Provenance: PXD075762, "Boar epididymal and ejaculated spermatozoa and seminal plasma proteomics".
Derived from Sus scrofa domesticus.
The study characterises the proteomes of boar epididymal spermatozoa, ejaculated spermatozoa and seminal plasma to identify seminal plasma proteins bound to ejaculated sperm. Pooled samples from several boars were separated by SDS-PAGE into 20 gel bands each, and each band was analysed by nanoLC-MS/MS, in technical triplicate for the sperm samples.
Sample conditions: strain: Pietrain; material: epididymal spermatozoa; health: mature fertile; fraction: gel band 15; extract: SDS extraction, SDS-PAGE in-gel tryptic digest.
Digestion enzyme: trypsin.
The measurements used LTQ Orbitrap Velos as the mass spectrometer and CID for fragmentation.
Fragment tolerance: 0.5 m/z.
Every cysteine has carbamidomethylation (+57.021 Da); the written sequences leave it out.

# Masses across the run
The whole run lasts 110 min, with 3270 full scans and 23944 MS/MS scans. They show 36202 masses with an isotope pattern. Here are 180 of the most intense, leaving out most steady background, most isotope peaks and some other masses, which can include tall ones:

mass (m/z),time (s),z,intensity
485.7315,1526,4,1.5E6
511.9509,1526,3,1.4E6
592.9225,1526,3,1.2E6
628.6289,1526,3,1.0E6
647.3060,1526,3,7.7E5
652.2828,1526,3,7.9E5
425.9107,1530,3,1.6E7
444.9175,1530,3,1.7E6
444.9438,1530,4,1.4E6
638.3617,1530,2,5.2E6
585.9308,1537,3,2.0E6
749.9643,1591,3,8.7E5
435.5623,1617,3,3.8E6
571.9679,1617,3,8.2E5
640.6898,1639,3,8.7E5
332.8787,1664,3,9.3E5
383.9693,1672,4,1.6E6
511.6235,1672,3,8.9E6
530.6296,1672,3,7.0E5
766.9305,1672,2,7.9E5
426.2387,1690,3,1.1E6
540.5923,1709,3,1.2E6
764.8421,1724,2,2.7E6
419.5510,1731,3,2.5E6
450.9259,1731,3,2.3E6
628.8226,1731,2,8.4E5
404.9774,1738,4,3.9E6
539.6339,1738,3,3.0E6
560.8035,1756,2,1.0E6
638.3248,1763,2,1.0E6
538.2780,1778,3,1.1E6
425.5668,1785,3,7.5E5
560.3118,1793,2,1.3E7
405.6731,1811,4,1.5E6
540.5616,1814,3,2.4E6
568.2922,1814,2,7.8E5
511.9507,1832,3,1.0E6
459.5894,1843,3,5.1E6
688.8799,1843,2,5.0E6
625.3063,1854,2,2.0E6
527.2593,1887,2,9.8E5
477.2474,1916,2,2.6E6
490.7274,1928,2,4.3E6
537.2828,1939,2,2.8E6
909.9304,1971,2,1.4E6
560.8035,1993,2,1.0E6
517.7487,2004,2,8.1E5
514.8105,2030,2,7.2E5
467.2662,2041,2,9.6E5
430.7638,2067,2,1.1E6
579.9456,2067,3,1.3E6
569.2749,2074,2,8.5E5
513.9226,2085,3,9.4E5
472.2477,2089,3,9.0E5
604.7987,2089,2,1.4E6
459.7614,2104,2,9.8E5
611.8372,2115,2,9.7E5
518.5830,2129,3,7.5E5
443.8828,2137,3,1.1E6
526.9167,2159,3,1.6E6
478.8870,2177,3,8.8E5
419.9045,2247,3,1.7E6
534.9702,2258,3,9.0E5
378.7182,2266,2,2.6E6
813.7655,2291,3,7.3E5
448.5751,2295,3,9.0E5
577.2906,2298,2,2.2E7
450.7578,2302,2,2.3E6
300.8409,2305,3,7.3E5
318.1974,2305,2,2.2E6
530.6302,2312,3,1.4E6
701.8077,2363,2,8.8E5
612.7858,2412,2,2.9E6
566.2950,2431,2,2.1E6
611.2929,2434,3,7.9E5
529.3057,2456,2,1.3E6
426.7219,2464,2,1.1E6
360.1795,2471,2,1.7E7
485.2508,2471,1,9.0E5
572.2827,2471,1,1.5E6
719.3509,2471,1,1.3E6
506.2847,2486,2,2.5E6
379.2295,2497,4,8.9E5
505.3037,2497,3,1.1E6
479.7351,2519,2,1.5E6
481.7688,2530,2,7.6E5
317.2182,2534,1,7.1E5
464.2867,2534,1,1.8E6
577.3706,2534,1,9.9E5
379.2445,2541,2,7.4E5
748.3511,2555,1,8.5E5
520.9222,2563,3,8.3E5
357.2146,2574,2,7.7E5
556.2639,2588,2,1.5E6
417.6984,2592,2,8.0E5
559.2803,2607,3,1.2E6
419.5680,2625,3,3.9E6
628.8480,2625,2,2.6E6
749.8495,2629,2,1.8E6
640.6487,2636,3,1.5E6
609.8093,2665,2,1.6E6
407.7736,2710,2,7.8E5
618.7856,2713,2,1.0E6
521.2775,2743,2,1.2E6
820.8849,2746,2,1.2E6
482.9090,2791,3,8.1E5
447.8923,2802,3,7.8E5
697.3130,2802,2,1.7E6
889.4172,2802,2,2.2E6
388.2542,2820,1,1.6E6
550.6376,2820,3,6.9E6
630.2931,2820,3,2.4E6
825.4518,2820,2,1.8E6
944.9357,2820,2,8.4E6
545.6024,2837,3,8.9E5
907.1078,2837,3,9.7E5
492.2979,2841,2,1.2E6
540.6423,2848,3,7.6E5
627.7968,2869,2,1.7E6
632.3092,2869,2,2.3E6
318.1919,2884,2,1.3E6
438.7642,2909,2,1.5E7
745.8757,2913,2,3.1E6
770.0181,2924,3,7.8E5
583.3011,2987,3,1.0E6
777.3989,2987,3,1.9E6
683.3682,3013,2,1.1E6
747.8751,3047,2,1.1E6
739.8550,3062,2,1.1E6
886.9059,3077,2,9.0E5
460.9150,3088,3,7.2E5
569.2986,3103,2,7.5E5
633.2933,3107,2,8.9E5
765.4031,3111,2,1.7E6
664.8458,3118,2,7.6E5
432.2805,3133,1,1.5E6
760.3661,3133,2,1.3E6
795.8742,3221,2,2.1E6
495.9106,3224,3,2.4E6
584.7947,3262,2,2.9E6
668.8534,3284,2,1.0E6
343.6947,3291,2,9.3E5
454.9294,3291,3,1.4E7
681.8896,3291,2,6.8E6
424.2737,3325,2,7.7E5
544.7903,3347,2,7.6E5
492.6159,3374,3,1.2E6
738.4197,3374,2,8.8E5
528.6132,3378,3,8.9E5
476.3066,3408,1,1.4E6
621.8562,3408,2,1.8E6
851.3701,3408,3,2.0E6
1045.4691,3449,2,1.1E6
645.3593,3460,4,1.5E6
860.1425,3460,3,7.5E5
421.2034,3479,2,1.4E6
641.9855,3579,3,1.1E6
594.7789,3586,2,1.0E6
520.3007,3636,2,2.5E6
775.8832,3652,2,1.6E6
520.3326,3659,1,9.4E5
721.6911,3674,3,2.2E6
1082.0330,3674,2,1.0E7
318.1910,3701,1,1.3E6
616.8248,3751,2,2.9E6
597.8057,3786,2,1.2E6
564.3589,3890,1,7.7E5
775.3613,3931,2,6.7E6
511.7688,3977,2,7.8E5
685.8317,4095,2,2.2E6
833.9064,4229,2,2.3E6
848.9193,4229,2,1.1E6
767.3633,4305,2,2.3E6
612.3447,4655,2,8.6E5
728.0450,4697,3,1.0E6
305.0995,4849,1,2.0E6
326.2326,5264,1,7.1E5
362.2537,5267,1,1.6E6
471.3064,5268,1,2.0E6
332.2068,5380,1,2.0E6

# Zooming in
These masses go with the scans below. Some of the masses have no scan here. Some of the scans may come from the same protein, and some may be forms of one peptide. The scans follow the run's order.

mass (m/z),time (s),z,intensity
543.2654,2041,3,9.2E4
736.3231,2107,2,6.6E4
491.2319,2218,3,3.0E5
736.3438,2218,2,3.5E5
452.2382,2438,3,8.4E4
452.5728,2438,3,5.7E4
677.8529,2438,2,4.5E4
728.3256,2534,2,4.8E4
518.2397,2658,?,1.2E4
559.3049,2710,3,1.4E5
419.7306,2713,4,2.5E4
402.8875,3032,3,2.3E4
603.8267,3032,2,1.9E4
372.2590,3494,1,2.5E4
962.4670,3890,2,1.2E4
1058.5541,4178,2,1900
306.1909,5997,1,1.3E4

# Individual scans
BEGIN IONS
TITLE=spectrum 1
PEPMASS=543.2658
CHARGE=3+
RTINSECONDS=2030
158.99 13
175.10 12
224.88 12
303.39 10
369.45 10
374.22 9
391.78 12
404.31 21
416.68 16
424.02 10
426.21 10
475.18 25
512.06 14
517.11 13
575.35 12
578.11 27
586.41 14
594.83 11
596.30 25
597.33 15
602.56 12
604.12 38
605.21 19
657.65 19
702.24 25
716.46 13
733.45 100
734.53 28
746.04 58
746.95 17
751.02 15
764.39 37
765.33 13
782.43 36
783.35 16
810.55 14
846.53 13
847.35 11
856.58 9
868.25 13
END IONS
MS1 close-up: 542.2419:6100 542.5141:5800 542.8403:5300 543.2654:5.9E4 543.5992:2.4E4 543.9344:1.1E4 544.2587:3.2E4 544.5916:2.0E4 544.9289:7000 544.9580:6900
Marked peaks:
m/z 158.99: Imm-W
m/z 175.10: y1
m/z 303.39: y2
m/z 391.78: b7²⁺
m/z 404.31: y3
m/z 424.02: y7²⁺
m/z 517.11: y8²⁺
m/z 586.41: y5-H2O
m/z 596.30: b6
m/z 602.56: y10²⁺
m/z 733.45: y6
m/z 734.53: y6 M+1
m/z 746.04: y13²⁺
m/z 764.39: b7-H2O
m/z 765.33: b7-H2O M+1
m/z 782.43: b7
m/z 783.35: b7 M+1
m/z 846.53: y7
Possible identities: {"HSAEGNWIEEATKR": "99%"}
From: Dynein axonemal light chain 1 (DNAL1, A0A8D1DST7)

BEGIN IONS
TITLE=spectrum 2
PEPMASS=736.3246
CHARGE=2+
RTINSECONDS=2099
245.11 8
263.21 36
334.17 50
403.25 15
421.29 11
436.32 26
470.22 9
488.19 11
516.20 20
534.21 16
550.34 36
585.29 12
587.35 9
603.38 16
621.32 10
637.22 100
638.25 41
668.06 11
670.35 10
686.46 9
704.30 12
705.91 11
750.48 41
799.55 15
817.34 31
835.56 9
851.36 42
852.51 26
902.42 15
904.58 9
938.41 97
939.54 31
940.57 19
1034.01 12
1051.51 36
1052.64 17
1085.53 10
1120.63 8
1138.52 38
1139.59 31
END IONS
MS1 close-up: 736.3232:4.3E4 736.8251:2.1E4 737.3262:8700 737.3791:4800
Marked peaks:
m/z 245.11: b2-H2O
m/z 263.21: b2
m/z 334.17: b3
m/z 403.25: b4-H2O
m/z 421.29: b4
m/z 436.32: y3
m/z 516.20: b5-H2O
m/z 534.21: b5
m/z 550.34: y4
m/z 621.32: b6
m/z 637.22: y5
m/z 638.25: y5 M+1
m/z 704.30: b7-H2O
m/z 750.48: y6
m/z 817.34: b8-H2O
m/z 851.36: y7
m/z 852.51: y7 M+1
m/z 938.41: y8
m/z 939.54: y8 M+1
m/z 1051.51: y9
m/z 1052.64: y9 M+1
m/z 1120.63: y10-H2O
m/z 1138.52: y10
m/z 1139.59: y10 M+1
Possible identities: {"M[Oxidation]DASLSTLSNCEK": "99%"}
From: Dynein axonemal light chain 1 (DNAL1, A0A8D1DST7)

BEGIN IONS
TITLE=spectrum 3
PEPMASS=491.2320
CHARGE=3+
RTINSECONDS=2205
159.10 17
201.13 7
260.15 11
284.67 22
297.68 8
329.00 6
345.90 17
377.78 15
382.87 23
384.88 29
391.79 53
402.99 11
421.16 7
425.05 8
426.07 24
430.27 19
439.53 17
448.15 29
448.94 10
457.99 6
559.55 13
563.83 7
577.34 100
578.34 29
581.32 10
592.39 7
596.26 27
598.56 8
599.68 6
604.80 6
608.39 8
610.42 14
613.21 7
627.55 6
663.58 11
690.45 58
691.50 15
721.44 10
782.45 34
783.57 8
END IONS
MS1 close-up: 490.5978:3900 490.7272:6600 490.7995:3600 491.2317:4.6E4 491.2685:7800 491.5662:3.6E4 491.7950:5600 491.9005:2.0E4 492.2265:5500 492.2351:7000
Relative to scan 1, this peptide measures about 156.10 Da lighter. Recurring here: that scan's b6, b7 and b7²⁺. Shifted by that mass, divided by the ion's charge: that scan's y6 to 577.34 (y5 here), y7 to 690.45 (y6 here), y7²⁺ to 345.90 (y6²⁺ here).
Marked peaks:
m/z 159.10: Imm-W
m/z 345.90: y6²⁺
m/z 382.87: b7-H2O²⁺
m/z 391.79: b7²⁺
m/z 448.15: y4 or b8²⁺
m/z 577.34: y5
m/z 578.34: y5 M+1
m/z 596.26: b6
m/z 663.58: b12²⁺
m/z 690.45: y6
m/z 691.50: y6 M+1
m/z 782.45: b7
m/z 783.57: b7 M+1
Possible identities: {"HSAEGNWIEEATK": "99%"}
From: Dynein axonemal light chain 1 (DNAL1, A0A8D1DST7)

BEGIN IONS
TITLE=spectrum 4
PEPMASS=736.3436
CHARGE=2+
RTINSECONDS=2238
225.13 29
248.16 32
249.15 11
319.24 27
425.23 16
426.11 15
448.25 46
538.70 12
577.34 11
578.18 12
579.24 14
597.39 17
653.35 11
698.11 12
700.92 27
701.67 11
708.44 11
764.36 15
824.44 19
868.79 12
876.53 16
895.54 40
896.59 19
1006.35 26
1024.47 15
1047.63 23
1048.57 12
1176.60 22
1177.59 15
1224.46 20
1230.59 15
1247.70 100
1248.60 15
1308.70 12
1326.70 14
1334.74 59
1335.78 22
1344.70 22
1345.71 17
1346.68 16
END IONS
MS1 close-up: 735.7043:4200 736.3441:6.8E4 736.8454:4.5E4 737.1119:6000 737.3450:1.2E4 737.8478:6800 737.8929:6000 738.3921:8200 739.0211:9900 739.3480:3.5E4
Marked peaks:
m/z 225.13: b2
m/z 248.16: y2
m/z 319.24: y3
m/z 425.23: b4
m/z 448.25: y4
m/z 577.34: y5
m/z 578.18: b6-H2O
m/z 579.24: b6-NH3
m/z 764.36: b7-H2O
m/z 876.53: y7
m/z 895.54: b8
m/z 896.59: b8 M+1
m/z 1024.47: b9
m/z 1047.63: y9
m/z 1048.57: y9 M+1
m/z 1176.60: y10
m/z 1177.59: y10 M+1
m/z 1224.46: b11
m/z 1230.59: y11-NH3
m/z 1247.70: y11
m/z 1248.60: y11 M+1
m/z 1334.74: y12
m/z 1335.78: y12 M+1
Possible identities: {"HSAEGNWIEEATK": "99%"}
From: Dynein axonemal light chain 1 (DNAL1, A0A8D1DST7)

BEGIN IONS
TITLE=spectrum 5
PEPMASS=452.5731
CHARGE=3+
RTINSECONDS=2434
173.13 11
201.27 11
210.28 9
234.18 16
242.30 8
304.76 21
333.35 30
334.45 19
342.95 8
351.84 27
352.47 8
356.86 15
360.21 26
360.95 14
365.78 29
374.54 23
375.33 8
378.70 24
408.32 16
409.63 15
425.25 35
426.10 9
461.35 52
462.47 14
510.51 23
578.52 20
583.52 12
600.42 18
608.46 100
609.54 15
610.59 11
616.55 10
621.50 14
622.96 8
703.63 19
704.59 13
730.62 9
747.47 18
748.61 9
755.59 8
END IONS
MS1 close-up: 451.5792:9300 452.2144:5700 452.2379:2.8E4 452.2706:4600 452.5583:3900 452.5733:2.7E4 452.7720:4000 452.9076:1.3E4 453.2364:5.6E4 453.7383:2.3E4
Marked peaks:
m/z 234.18: y2
m/z 242.30: b2
m/z 304.76: y5²⁺
m/z 333.35: y3
m/z 374.54: b6²⁺
m/z 461.35: y4
m/z 462.47: y4 M+1
m/z 600.42: b5
m/z 608.46: y5
m/z 609.54: y5 M+1
m/z 621.50: y10²⁺
m/z 747.47: b6
m/z 748.61: b6 M+1
m/z 755.59: y6
Possible identities: {"LKEDNFFQVSK picked at isotope +1": "99%"}
From: Riboflavin kinase (RFK, A0A8D0X2W3)

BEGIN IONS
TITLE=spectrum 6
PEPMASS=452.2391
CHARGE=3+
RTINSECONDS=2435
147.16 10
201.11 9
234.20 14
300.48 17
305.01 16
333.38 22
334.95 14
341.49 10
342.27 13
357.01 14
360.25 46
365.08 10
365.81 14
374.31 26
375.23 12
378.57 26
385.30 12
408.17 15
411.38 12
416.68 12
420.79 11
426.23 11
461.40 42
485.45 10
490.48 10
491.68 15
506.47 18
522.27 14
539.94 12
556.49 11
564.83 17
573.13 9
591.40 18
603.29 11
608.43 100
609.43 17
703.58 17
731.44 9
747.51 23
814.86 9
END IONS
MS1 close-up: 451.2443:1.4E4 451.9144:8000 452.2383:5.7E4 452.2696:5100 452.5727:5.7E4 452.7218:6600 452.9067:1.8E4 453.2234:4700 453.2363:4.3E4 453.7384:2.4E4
Marked peaks:
m/z 147.16: y1
m/z 234.20: y2
m/z 305.01: y5²⁺
m/z 333.38: y3
m/z 374.31: b6²⁺
m/z 378.57: y6²⁺
m/z 461.40: y4
m/z 591.40: y5-NH3
m/z 608.43: y5
m/z 609.43: y5 M+1
m/z 747.51: b6
Possible identities: {"LKEDNFFQVSK": "99%"}
From: Riboflavin kinase (RFK, A0A8D0X2W3)

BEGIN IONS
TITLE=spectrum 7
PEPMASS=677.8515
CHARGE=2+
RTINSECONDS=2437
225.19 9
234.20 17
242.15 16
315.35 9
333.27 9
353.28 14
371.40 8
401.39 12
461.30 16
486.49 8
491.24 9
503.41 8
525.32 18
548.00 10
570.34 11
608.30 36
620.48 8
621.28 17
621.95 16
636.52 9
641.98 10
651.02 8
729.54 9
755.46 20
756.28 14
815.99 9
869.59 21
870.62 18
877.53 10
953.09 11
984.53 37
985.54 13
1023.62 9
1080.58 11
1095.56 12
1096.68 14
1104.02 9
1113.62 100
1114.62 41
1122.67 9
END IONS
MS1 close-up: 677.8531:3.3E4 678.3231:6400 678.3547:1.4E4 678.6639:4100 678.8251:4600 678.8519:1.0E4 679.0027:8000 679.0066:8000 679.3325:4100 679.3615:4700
The same neutral mass as scan 6, at another charge and at about the same time. The peaks in common include that scan's y2, y3, y4 and y5.
Marked peaks:
m/z 225.19: b2-NH3
m/z 234.20: y2
m/z 242.15: b2
m/z 315.35: y3-H2O
m/z 333.27: y3
m/z 353.28: b3-H2O
m/z 371.40: b3
m/z 461.30: y4
m/z 608.30: y5
m/z 621.28: y10²⁺
m/z 755.46: y6
m/z 869.59: y7
m/z 877.53: b7-NH3
m/z 984.53: y8
m/z 985.54: y8 M+1
m/z 1095.56: y9-H2O
m/z 1113.62: y9
m/z 1114.62: y9 M+1
Possible identities: {"LKEDNFFQVSK": "99%"}
From: Riboflavin kinase (RFK, A0A8D0X2W3)

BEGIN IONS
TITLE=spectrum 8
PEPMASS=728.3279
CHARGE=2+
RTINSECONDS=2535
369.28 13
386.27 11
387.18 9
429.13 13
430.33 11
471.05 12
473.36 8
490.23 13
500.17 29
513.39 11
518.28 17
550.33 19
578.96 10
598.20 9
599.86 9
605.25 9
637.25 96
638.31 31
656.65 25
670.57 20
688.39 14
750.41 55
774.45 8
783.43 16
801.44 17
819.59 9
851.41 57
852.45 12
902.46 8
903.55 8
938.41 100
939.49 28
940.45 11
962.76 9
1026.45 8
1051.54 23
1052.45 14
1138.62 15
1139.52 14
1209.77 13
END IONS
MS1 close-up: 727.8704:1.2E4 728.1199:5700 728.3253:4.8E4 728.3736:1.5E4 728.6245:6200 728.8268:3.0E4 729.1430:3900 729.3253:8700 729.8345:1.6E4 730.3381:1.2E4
Compared with scan 2, this peptide measures about 15.99 Da lighter. Recurring here: scan 2's y4, y5, y6, y7, y8, y9 and y10. Moved by the same mass: scan 2's b5 to 518.28, b6 to 605.25.
Marked peaks:
m/z 490.23: a5
m/z 500.17: b5-H2O
m/z 518.28: b5
m/z 550.33: y4
m/z 605.25: b6
m/z 637.25: y5
m/z 638.31: y5 M+1
m/z 688.39: b7-H2O
m/z 750.41: y6
m/z 801.44: b8-H2O
m/z 819.59: b8
m/z 851.41: y7
m/z 852.45: y7 M+1
m/z 938.41: y8
m/z 939.49: y8 M+1
m/z 1051.54: y9
m/z 1052.45: y9 M+1
m/z 1138.62: y10
m/z 1209.77: y11
Possible identities: {"MDASLSTLSNCEK": "99%"}
From: Dynein axonemal light chain 1 (DNAL1, A0A8D1DST7)

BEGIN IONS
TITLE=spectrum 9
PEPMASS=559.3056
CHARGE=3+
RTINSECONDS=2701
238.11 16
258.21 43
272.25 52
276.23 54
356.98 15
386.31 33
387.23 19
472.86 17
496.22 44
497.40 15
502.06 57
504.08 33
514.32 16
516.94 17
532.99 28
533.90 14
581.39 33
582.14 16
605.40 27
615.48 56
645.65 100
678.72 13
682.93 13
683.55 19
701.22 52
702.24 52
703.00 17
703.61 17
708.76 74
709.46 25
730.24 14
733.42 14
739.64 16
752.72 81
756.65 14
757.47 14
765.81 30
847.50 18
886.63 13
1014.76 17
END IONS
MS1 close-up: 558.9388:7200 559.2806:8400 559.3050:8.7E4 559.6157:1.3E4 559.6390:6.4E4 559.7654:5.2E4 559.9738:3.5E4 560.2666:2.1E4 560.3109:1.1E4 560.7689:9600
Marked peaks:
m/z 258.21: b5²⁺
m/z 276.23: y2
m/z 502.06: y12³⁺
m/z 516.94: y8²⁺
m/z 581.39: y9²⁺
m/z 645.65: y10²⁺
m/z 701.22: b12²⁺
m/z 702.24: y11²⁺
m/z 752.72: y12²⁺
m/z 756.65: b13-H2O²⁺
m/z 765.81: b13²⁺
Possible identities: {"ATTIKEALTRWEEK": "99%"}
From: Dynein axonemal light chain 1 (DNAL1, A0A8D1DST7)

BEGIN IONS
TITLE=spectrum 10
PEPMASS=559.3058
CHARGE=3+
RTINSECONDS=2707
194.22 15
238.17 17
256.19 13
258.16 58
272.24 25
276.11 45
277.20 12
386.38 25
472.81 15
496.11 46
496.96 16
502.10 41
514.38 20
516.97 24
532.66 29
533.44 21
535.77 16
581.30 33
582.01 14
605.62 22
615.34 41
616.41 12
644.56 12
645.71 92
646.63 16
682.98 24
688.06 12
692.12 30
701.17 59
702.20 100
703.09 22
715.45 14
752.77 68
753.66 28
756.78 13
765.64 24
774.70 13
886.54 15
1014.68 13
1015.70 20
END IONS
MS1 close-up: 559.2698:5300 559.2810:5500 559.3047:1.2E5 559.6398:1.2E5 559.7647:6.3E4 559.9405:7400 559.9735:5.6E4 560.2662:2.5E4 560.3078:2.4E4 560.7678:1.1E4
The same precursor as scan 9 and at about the same time. Recurring here: that scan's b13²⁺, y2, y8²⁺, y9²⁺, y10²⁺, y11²⁺, y12²⁺ and y12³⁺.
Marked peaks:
m/z 256.19: b3-H2O
m/z 258.16: b5²⁺ or y2-H2O
m/z 276.11: y2
m/z 502.10: y12³⁺
m/z 516.97: y8²⁺
m/z 535.77: y13³⁺
m/z 581.30: y9²⁺
m/z 644.56: b6
m/z 645.71: y10²⁺
m/z 692.12: b12-H2O²⁺
m/z 701.17: b12²⁺
m/z 702.20: y11²⁺
m/z 715.45: b7
m/z 752.77: y12²⁺
m/z 765.64: b13²⁺
Possible identities: {"ATTIKEALTRWEEK": "99%"}
From: Dynein axonemal light chain 1 (DNAL1, A0A8D1DST7)

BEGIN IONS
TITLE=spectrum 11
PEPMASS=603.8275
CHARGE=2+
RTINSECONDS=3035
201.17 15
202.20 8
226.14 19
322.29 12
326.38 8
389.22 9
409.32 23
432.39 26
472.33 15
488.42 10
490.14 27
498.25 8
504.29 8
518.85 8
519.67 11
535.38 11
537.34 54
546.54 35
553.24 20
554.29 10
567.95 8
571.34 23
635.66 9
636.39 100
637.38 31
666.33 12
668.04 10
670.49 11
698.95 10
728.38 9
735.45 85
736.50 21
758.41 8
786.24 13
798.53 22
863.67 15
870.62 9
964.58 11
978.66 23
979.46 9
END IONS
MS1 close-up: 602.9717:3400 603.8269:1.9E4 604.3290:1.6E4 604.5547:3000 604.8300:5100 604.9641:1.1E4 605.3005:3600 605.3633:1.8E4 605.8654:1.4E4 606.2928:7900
Marked peaks:
m/z 201.17: a2
m/z 322.29: y2
m/z 409.32: y3
m/z 432.39: y7²⁺
m/z 472.33: b4
m/z 490.14: y8²⁺
m/z 537.34: y4
m/z 546.54: y9²⁺
m/z 571.34: b5
m/z 636.39: y5
m/z 637.38: y5 M+1
m/z 670.49: b6
m/z 735.45: y6
m/z 736.50: y6 M+1
m/z 798.53: b7
m/z 863.67: y7
m/z 978.66: y8
Possible identities: {"DLDKVVQSFR": "99%"}
From: Uncharacterized protein C6orf203 (C6orf203, A0A0B8RTW2)

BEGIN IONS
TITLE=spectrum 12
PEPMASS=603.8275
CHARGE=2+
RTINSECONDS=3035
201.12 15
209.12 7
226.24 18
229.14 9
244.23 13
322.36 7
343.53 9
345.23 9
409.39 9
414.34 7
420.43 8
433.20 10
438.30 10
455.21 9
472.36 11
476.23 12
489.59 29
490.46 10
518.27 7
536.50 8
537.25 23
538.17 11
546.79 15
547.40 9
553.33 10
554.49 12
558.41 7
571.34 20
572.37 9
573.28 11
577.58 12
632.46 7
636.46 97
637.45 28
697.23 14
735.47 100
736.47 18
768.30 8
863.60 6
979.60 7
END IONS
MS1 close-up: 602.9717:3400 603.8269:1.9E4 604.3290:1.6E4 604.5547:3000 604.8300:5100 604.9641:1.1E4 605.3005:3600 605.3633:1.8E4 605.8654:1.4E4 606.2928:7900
Same precursor as scan 11 and at about the same time. Recurring here: that scan's b4, b5, y2, y3, y4, y5, y6 and y7.
Marked peaks:
m/z 201.12: a2
m/z 229.14: b2
m/z 322.36: y2
m/z 409.39: y3
m/z 455.21: b4-NH3
m/z 472.36: b4
m/z 537.25: y4
m/z 538.17: y4 M+1
m/z 553.33: b5-H2O
m/z 571.34: b5
m/z 572.37: b5 M+1
m/z 636.46: y5
m/z 637.45: y5 M+1
m/z 735.47: y6
m/z 736.47: y6 M+1
m/z 863.60: y7
Possible identities: {"DLDKVVQSFR": "99%"}
From: Uncharacterized protein C6orf203 (C6orf203, A0A0B8RTW2)

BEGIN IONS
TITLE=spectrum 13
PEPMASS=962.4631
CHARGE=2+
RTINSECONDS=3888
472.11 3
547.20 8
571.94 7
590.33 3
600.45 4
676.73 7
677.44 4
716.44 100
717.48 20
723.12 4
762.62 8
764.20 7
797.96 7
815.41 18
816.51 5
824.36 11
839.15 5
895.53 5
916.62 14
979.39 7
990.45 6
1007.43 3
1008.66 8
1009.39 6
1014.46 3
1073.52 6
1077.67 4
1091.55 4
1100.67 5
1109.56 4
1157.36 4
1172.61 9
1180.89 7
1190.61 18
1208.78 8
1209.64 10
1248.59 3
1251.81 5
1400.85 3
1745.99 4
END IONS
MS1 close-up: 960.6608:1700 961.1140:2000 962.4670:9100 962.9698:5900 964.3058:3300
Marked peaks:
m/z 677.44: b7-H2O
m/z 716.44: y6
m/z 717.48: y6 M+1
m/z 815.41: y7
m/z 816.51: y7 M+1
m/z 824.36: b8
m/z 895.53: b9
m/z 916.62: y8
m/z 990.45: b10-H2O
m/z 1008.66: b10
m/z 1091.55: b11-H2O
m/z 1100.67: y10
m/z 1109.56: b11
m/z 1190.61: b12-H2O
m/z 1208.78: b12
m/z 1400.85: y14
Possible identities: {"LSYCGGGEALTVPFEPAR": "90%"}
From: Uncharacterized protein (C4H8orf82, A0A8D1RWT0)

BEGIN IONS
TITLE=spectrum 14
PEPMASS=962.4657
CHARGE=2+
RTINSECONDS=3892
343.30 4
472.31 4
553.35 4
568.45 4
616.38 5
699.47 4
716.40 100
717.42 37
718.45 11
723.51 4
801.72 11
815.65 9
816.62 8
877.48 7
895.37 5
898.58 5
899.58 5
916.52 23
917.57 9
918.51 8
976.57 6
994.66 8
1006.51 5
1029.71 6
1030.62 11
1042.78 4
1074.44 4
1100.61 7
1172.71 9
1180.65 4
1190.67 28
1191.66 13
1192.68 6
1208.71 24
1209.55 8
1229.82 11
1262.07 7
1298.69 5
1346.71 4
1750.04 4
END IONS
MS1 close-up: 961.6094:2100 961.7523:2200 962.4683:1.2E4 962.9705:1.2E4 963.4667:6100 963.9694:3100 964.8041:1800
The same precursor as scan 13 and at about the same time. The peaks in common include that scan's b9, b12, y6, y7, y8 and y10.
Marked peaks:
m/z 343.30: y3
m/z 472.31: y4
m/z 553.35: a5
m/z 699.47: y6-NH3
m/z 716.40: y6
m/z 717.42: y6 M+1
m/z 815.65: y7
m/z 877.48: b9-H2O
m/z 895.37: b9
m/z 898.58: y8-H2O
m/z 916.52: y8
m/z 917.57: y8 M+1
m/z 1029.71: y9
m/z 1100.61: y10
m/z 1180.65: a12
m/z 1190.67: b12-H2O
m/z 1191.66: b12-H2O M+1
m/z 1208.71: b12
m/z 1209.55: b12 M+1
m/z 1229.82: y11
m/z 1750.04: b17
Possible identities: {"LSYCGGGEALTVPFEPAR": "99%"}
From: Uncharacterized protein (C4H8orf82, A0A8D1RWT0)

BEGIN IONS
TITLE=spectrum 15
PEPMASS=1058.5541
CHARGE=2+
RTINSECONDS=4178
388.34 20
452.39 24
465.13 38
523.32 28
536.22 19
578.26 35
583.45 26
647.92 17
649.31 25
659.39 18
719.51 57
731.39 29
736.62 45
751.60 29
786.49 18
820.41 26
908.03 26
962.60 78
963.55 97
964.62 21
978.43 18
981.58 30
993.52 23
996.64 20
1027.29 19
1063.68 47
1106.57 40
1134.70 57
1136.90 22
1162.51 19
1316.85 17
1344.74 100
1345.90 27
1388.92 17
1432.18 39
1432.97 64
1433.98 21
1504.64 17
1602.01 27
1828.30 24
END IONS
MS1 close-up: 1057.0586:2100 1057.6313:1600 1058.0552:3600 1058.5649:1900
Marked peaks:
m/z 388.34: y3
m/z 523.32: y10-H2O²⁺
m/z 962.60: y9
m/z 963.55: b10-H2O
m/z 964.62: b10-H2O M+1
m/z 981.58: b10
m/z 1063.68: y10
m/z 1134.70: y11
m/z 1344.74: y13
m/z 1345.90: y13 M+1
m/z 1602.01: y16
Possible identities: {"LSTPDVASPLATPFGSSVVNR picked at isotope +1": "90%"}
From: Nucleoporin NDC1 (NDC1, A0A4X1WAX5)

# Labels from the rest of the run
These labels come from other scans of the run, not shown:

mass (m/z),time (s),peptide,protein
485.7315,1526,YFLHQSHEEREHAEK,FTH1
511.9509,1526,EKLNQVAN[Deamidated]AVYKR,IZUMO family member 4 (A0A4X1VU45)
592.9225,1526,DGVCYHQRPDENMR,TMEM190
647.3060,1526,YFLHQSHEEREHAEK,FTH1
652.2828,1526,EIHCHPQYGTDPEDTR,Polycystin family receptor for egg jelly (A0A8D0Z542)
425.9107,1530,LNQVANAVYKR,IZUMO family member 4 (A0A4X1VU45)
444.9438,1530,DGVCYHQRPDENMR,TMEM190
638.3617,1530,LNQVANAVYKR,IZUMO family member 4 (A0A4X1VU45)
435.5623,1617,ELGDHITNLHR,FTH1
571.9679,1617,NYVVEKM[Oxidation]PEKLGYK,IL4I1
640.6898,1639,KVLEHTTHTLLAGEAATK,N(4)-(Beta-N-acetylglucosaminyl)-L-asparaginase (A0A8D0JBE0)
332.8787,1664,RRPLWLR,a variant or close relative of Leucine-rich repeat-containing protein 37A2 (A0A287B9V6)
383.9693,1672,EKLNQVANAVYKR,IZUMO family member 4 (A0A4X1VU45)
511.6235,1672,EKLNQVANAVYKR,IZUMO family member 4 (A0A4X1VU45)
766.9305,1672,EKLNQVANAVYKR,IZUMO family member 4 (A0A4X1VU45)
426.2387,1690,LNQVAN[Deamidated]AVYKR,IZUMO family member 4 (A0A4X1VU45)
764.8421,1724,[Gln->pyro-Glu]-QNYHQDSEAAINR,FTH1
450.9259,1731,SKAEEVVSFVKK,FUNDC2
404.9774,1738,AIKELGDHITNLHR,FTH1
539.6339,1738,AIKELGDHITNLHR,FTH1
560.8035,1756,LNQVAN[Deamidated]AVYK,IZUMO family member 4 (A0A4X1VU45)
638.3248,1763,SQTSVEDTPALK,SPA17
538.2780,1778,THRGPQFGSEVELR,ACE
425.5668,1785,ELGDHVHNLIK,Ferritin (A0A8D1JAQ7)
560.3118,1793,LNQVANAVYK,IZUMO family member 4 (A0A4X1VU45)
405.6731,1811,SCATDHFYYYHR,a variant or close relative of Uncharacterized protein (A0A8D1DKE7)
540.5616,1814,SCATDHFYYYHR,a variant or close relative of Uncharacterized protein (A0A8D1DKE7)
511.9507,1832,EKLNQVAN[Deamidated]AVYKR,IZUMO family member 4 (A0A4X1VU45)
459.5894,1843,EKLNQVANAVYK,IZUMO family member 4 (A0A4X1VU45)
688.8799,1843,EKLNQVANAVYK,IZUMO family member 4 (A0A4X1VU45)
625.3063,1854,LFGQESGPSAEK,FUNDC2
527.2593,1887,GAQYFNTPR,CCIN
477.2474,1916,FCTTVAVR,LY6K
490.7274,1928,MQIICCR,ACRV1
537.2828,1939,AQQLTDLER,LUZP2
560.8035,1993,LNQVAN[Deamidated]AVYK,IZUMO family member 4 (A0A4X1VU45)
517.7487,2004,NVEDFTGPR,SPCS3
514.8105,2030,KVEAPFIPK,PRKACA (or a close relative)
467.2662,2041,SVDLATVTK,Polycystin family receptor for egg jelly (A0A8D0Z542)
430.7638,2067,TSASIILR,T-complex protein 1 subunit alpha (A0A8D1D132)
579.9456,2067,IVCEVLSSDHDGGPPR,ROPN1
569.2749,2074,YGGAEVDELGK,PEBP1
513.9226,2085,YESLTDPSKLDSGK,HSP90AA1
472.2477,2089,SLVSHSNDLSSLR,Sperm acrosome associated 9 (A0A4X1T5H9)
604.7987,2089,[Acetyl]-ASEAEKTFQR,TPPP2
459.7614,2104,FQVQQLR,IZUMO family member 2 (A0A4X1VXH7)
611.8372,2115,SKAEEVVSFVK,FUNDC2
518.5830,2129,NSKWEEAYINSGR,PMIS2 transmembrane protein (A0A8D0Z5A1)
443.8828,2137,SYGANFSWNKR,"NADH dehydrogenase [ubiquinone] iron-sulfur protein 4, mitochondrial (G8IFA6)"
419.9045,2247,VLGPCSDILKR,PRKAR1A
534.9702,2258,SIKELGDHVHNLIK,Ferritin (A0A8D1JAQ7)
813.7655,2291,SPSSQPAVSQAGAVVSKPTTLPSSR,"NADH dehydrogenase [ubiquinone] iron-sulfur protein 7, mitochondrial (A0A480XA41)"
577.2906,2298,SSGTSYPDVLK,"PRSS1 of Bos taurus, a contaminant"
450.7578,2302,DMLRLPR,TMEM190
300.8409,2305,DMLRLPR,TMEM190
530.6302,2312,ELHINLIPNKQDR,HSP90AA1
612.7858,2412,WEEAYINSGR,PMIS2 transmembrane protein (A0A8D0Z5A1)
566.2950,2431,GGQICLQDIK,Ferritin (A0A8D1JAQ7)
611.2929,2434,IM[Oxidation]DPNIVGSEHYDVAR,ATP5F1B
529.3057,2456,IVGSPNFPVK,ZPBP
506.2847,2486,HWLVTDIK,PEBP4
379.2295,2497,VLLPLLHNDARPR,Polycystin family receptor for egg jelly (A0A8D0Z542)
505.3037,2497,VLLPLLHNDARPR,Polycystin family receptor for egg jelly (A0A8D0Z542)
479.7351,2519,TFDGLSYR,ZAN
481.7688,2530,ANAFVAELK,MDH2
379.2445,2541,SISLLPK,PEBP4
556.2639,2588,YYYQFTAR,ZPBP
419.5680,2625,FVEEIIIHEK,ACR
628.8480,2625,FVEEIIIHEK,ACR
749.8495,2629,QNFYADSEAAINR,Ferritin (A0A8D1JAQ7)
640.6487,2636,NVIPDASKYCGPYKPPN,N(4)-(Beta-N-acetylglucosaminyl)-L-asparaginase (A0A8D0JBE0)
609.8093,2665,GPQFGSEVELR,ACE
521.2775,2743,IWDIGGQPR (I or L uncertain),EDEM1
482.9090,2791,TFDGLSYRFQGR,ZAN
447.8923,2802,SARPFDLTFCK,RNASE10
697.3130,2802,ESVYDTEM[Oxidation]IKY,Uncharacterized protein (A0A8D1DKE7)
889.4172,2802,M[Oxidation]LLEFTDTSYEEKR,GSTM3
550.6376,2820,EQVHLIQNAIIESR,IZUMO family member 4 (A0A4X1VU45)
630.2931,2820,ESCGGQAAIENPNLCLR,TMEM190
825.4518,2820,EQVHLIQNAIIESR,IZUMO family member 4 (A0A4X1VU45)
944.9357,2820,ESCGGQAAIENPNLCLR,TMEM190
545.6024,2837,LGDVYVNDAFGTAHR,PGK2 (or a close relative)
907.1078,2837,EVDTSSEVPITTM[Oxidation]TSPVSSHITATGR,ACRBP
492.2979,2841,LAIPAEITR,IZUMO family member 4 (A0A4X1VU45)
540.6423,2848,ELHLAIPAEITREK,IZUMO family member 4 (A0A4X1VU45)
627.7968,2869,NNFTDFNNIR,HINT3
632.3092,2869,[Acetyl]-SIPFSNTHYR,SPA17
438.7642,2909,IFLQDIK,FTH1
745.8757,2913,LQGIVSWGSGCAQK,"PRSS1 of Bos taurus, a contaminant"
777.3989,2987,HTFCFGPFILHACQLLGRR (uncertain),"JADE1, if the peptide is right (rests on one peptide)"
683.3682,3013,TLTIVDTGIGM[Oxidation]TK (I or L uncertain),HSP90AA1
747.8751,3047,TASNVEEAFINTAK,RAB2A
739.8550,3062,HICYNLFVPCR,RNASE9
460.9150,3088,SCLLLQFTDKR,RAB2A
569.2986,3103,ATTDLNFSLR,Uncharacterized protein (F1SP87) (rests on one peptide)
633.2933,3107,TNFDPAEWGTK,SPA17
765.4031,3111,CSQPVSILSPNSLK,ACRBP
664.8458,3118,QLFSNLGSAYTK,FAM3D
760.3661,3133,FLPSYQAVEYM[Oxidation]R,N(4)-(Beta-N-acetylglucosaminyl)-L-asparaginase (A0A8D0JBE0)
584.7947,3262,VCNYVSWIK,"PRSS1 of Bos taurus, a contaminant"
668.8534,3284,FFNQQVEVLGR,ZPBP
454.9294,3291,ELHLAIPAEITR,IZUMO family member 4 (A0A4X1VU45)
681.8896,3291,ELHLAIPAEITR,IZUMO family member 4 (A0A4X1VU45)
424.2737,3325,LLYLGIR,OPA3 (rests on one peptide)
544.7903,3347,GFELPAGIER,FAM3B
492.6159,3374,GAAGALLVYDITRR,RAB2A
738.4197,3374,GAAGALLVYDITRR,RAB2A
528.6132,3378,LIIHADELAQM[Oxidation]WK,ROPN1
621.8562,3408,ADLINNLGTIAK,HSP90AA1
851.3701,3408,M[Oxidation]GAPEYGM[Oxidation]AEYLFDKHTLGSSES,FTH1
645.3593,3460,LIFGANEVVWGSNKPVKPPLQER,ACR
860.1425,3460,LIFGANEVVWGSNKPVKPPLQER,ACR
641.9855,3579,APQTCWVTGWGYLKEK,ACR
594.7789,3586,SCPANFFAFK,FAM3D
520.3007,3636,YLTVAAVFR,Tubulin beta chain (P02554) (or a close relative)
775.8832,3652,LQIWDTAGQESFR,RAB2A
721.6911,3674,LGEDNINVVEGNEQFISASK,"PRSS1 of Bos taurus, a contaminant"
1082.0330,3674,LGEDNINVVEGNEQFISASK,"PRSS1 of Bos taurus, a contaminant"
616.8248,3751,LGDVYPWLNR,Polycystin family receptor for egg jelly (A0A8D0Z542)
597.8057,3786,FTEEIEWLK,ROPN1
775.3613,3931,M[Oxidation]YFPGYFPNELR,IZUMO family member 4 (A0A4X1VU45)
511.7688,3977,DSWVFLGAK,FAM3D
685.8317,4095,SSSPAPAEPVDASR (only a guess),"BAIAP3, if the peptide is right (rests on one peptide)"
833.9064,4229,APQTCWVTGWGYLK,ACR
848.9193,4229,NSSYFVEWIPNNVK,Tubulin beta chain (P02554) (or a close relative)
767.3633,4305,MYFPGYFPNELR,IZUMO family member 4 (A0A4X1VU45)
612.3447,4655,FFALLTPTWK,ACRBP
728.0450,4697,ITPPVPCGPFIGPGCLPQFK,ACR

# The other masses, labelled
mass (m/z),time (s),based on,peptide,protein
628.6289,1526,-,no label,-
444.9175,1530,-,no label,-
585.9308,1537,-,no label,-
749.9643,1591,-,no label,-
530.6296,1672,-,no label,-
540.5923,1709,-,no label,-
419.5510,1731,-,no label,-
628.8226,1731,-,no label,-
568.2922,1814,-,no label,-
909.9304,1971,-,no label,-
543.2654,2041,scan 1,HSAEGNWIEEATKR,DNAL1
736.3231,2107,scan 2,M[Oxidation]DASLSTLSNCEK,DNAL1
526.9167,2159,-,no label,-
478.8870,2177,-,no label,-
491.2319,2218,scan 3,HSAEGNWIEEATK,DNAL1
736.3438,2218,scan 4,HSAEGNWIEEATK,DNAL1
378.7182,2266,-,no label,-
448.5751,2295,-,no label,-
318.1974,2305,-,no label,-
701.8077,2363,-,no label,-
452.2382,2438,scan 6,LKEDNFFQVSK,RFK
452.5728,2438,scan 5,LKEDNFFQVSK picked at isotope +1,RFK
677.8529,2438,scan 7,LKEDNFFQVSK,RFK
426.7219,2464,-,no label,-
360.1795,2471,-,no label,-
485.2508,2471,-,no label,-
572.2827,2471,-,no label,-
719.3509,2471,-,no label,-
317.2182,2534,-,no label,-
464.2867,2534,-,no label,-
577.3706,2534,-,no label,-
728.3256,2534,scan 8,MDASLSTLSNCEK,DNAL1
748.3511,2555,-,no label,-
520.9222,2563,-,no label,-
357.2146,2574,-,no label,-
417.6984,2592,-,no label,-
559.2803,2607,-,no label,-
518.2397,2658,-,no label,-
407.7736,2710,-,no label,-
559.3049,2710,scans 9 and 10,ATTIKEALTRWEEK,DNAL1
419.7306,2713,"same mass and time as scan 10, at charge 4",ATTIKEALTRWEEK,DNAL1
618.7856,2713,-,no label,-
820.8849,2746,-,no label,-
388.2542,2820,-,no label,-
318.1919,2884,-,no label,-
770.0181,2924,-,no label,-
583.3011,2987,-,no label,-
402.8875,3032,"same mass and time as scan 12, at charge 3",DLDKVVQSFR,C6orf203
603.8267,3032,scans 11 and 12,DLDKVVQSFR,C6orf203
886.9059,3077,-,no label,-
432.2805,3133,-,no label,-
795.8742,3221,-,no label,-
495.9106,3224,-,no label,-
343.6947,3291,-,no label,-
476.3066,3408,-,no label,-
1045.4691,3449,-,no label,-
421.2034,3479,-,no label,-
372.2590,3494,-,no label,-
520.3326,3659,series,"probably a PEG-type polymer or detergent, one of a series 44.026 Da apart in neutral mass",-
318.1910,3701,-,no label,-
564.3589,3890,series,"probably a PEG-type polymer or detergent, one of a series 44.026 Da apart in neutral mass",-
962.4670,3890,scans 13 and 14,LSYCGGGEALTVPFEPAR,C4H8orf82
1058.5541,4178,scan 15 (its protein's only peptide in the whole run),LSTPDVASPLATPFGSSVVNR picked at isotope +1,NDC1 (rests on one peptide)
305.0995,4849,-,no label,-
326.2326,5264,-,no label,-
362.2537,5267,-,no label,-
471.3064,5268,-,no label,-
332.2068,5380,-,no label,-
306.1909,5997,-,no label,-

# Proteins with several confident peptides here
- Scans 1, 2, 3, 4, 8, 9 and 10: 4 peptides of Dynein axonemal light chain 1 (DNAL1, A0A8D1DST7). These scans cover residues 34-47, 70-82 and 186-199 of its 220 residues.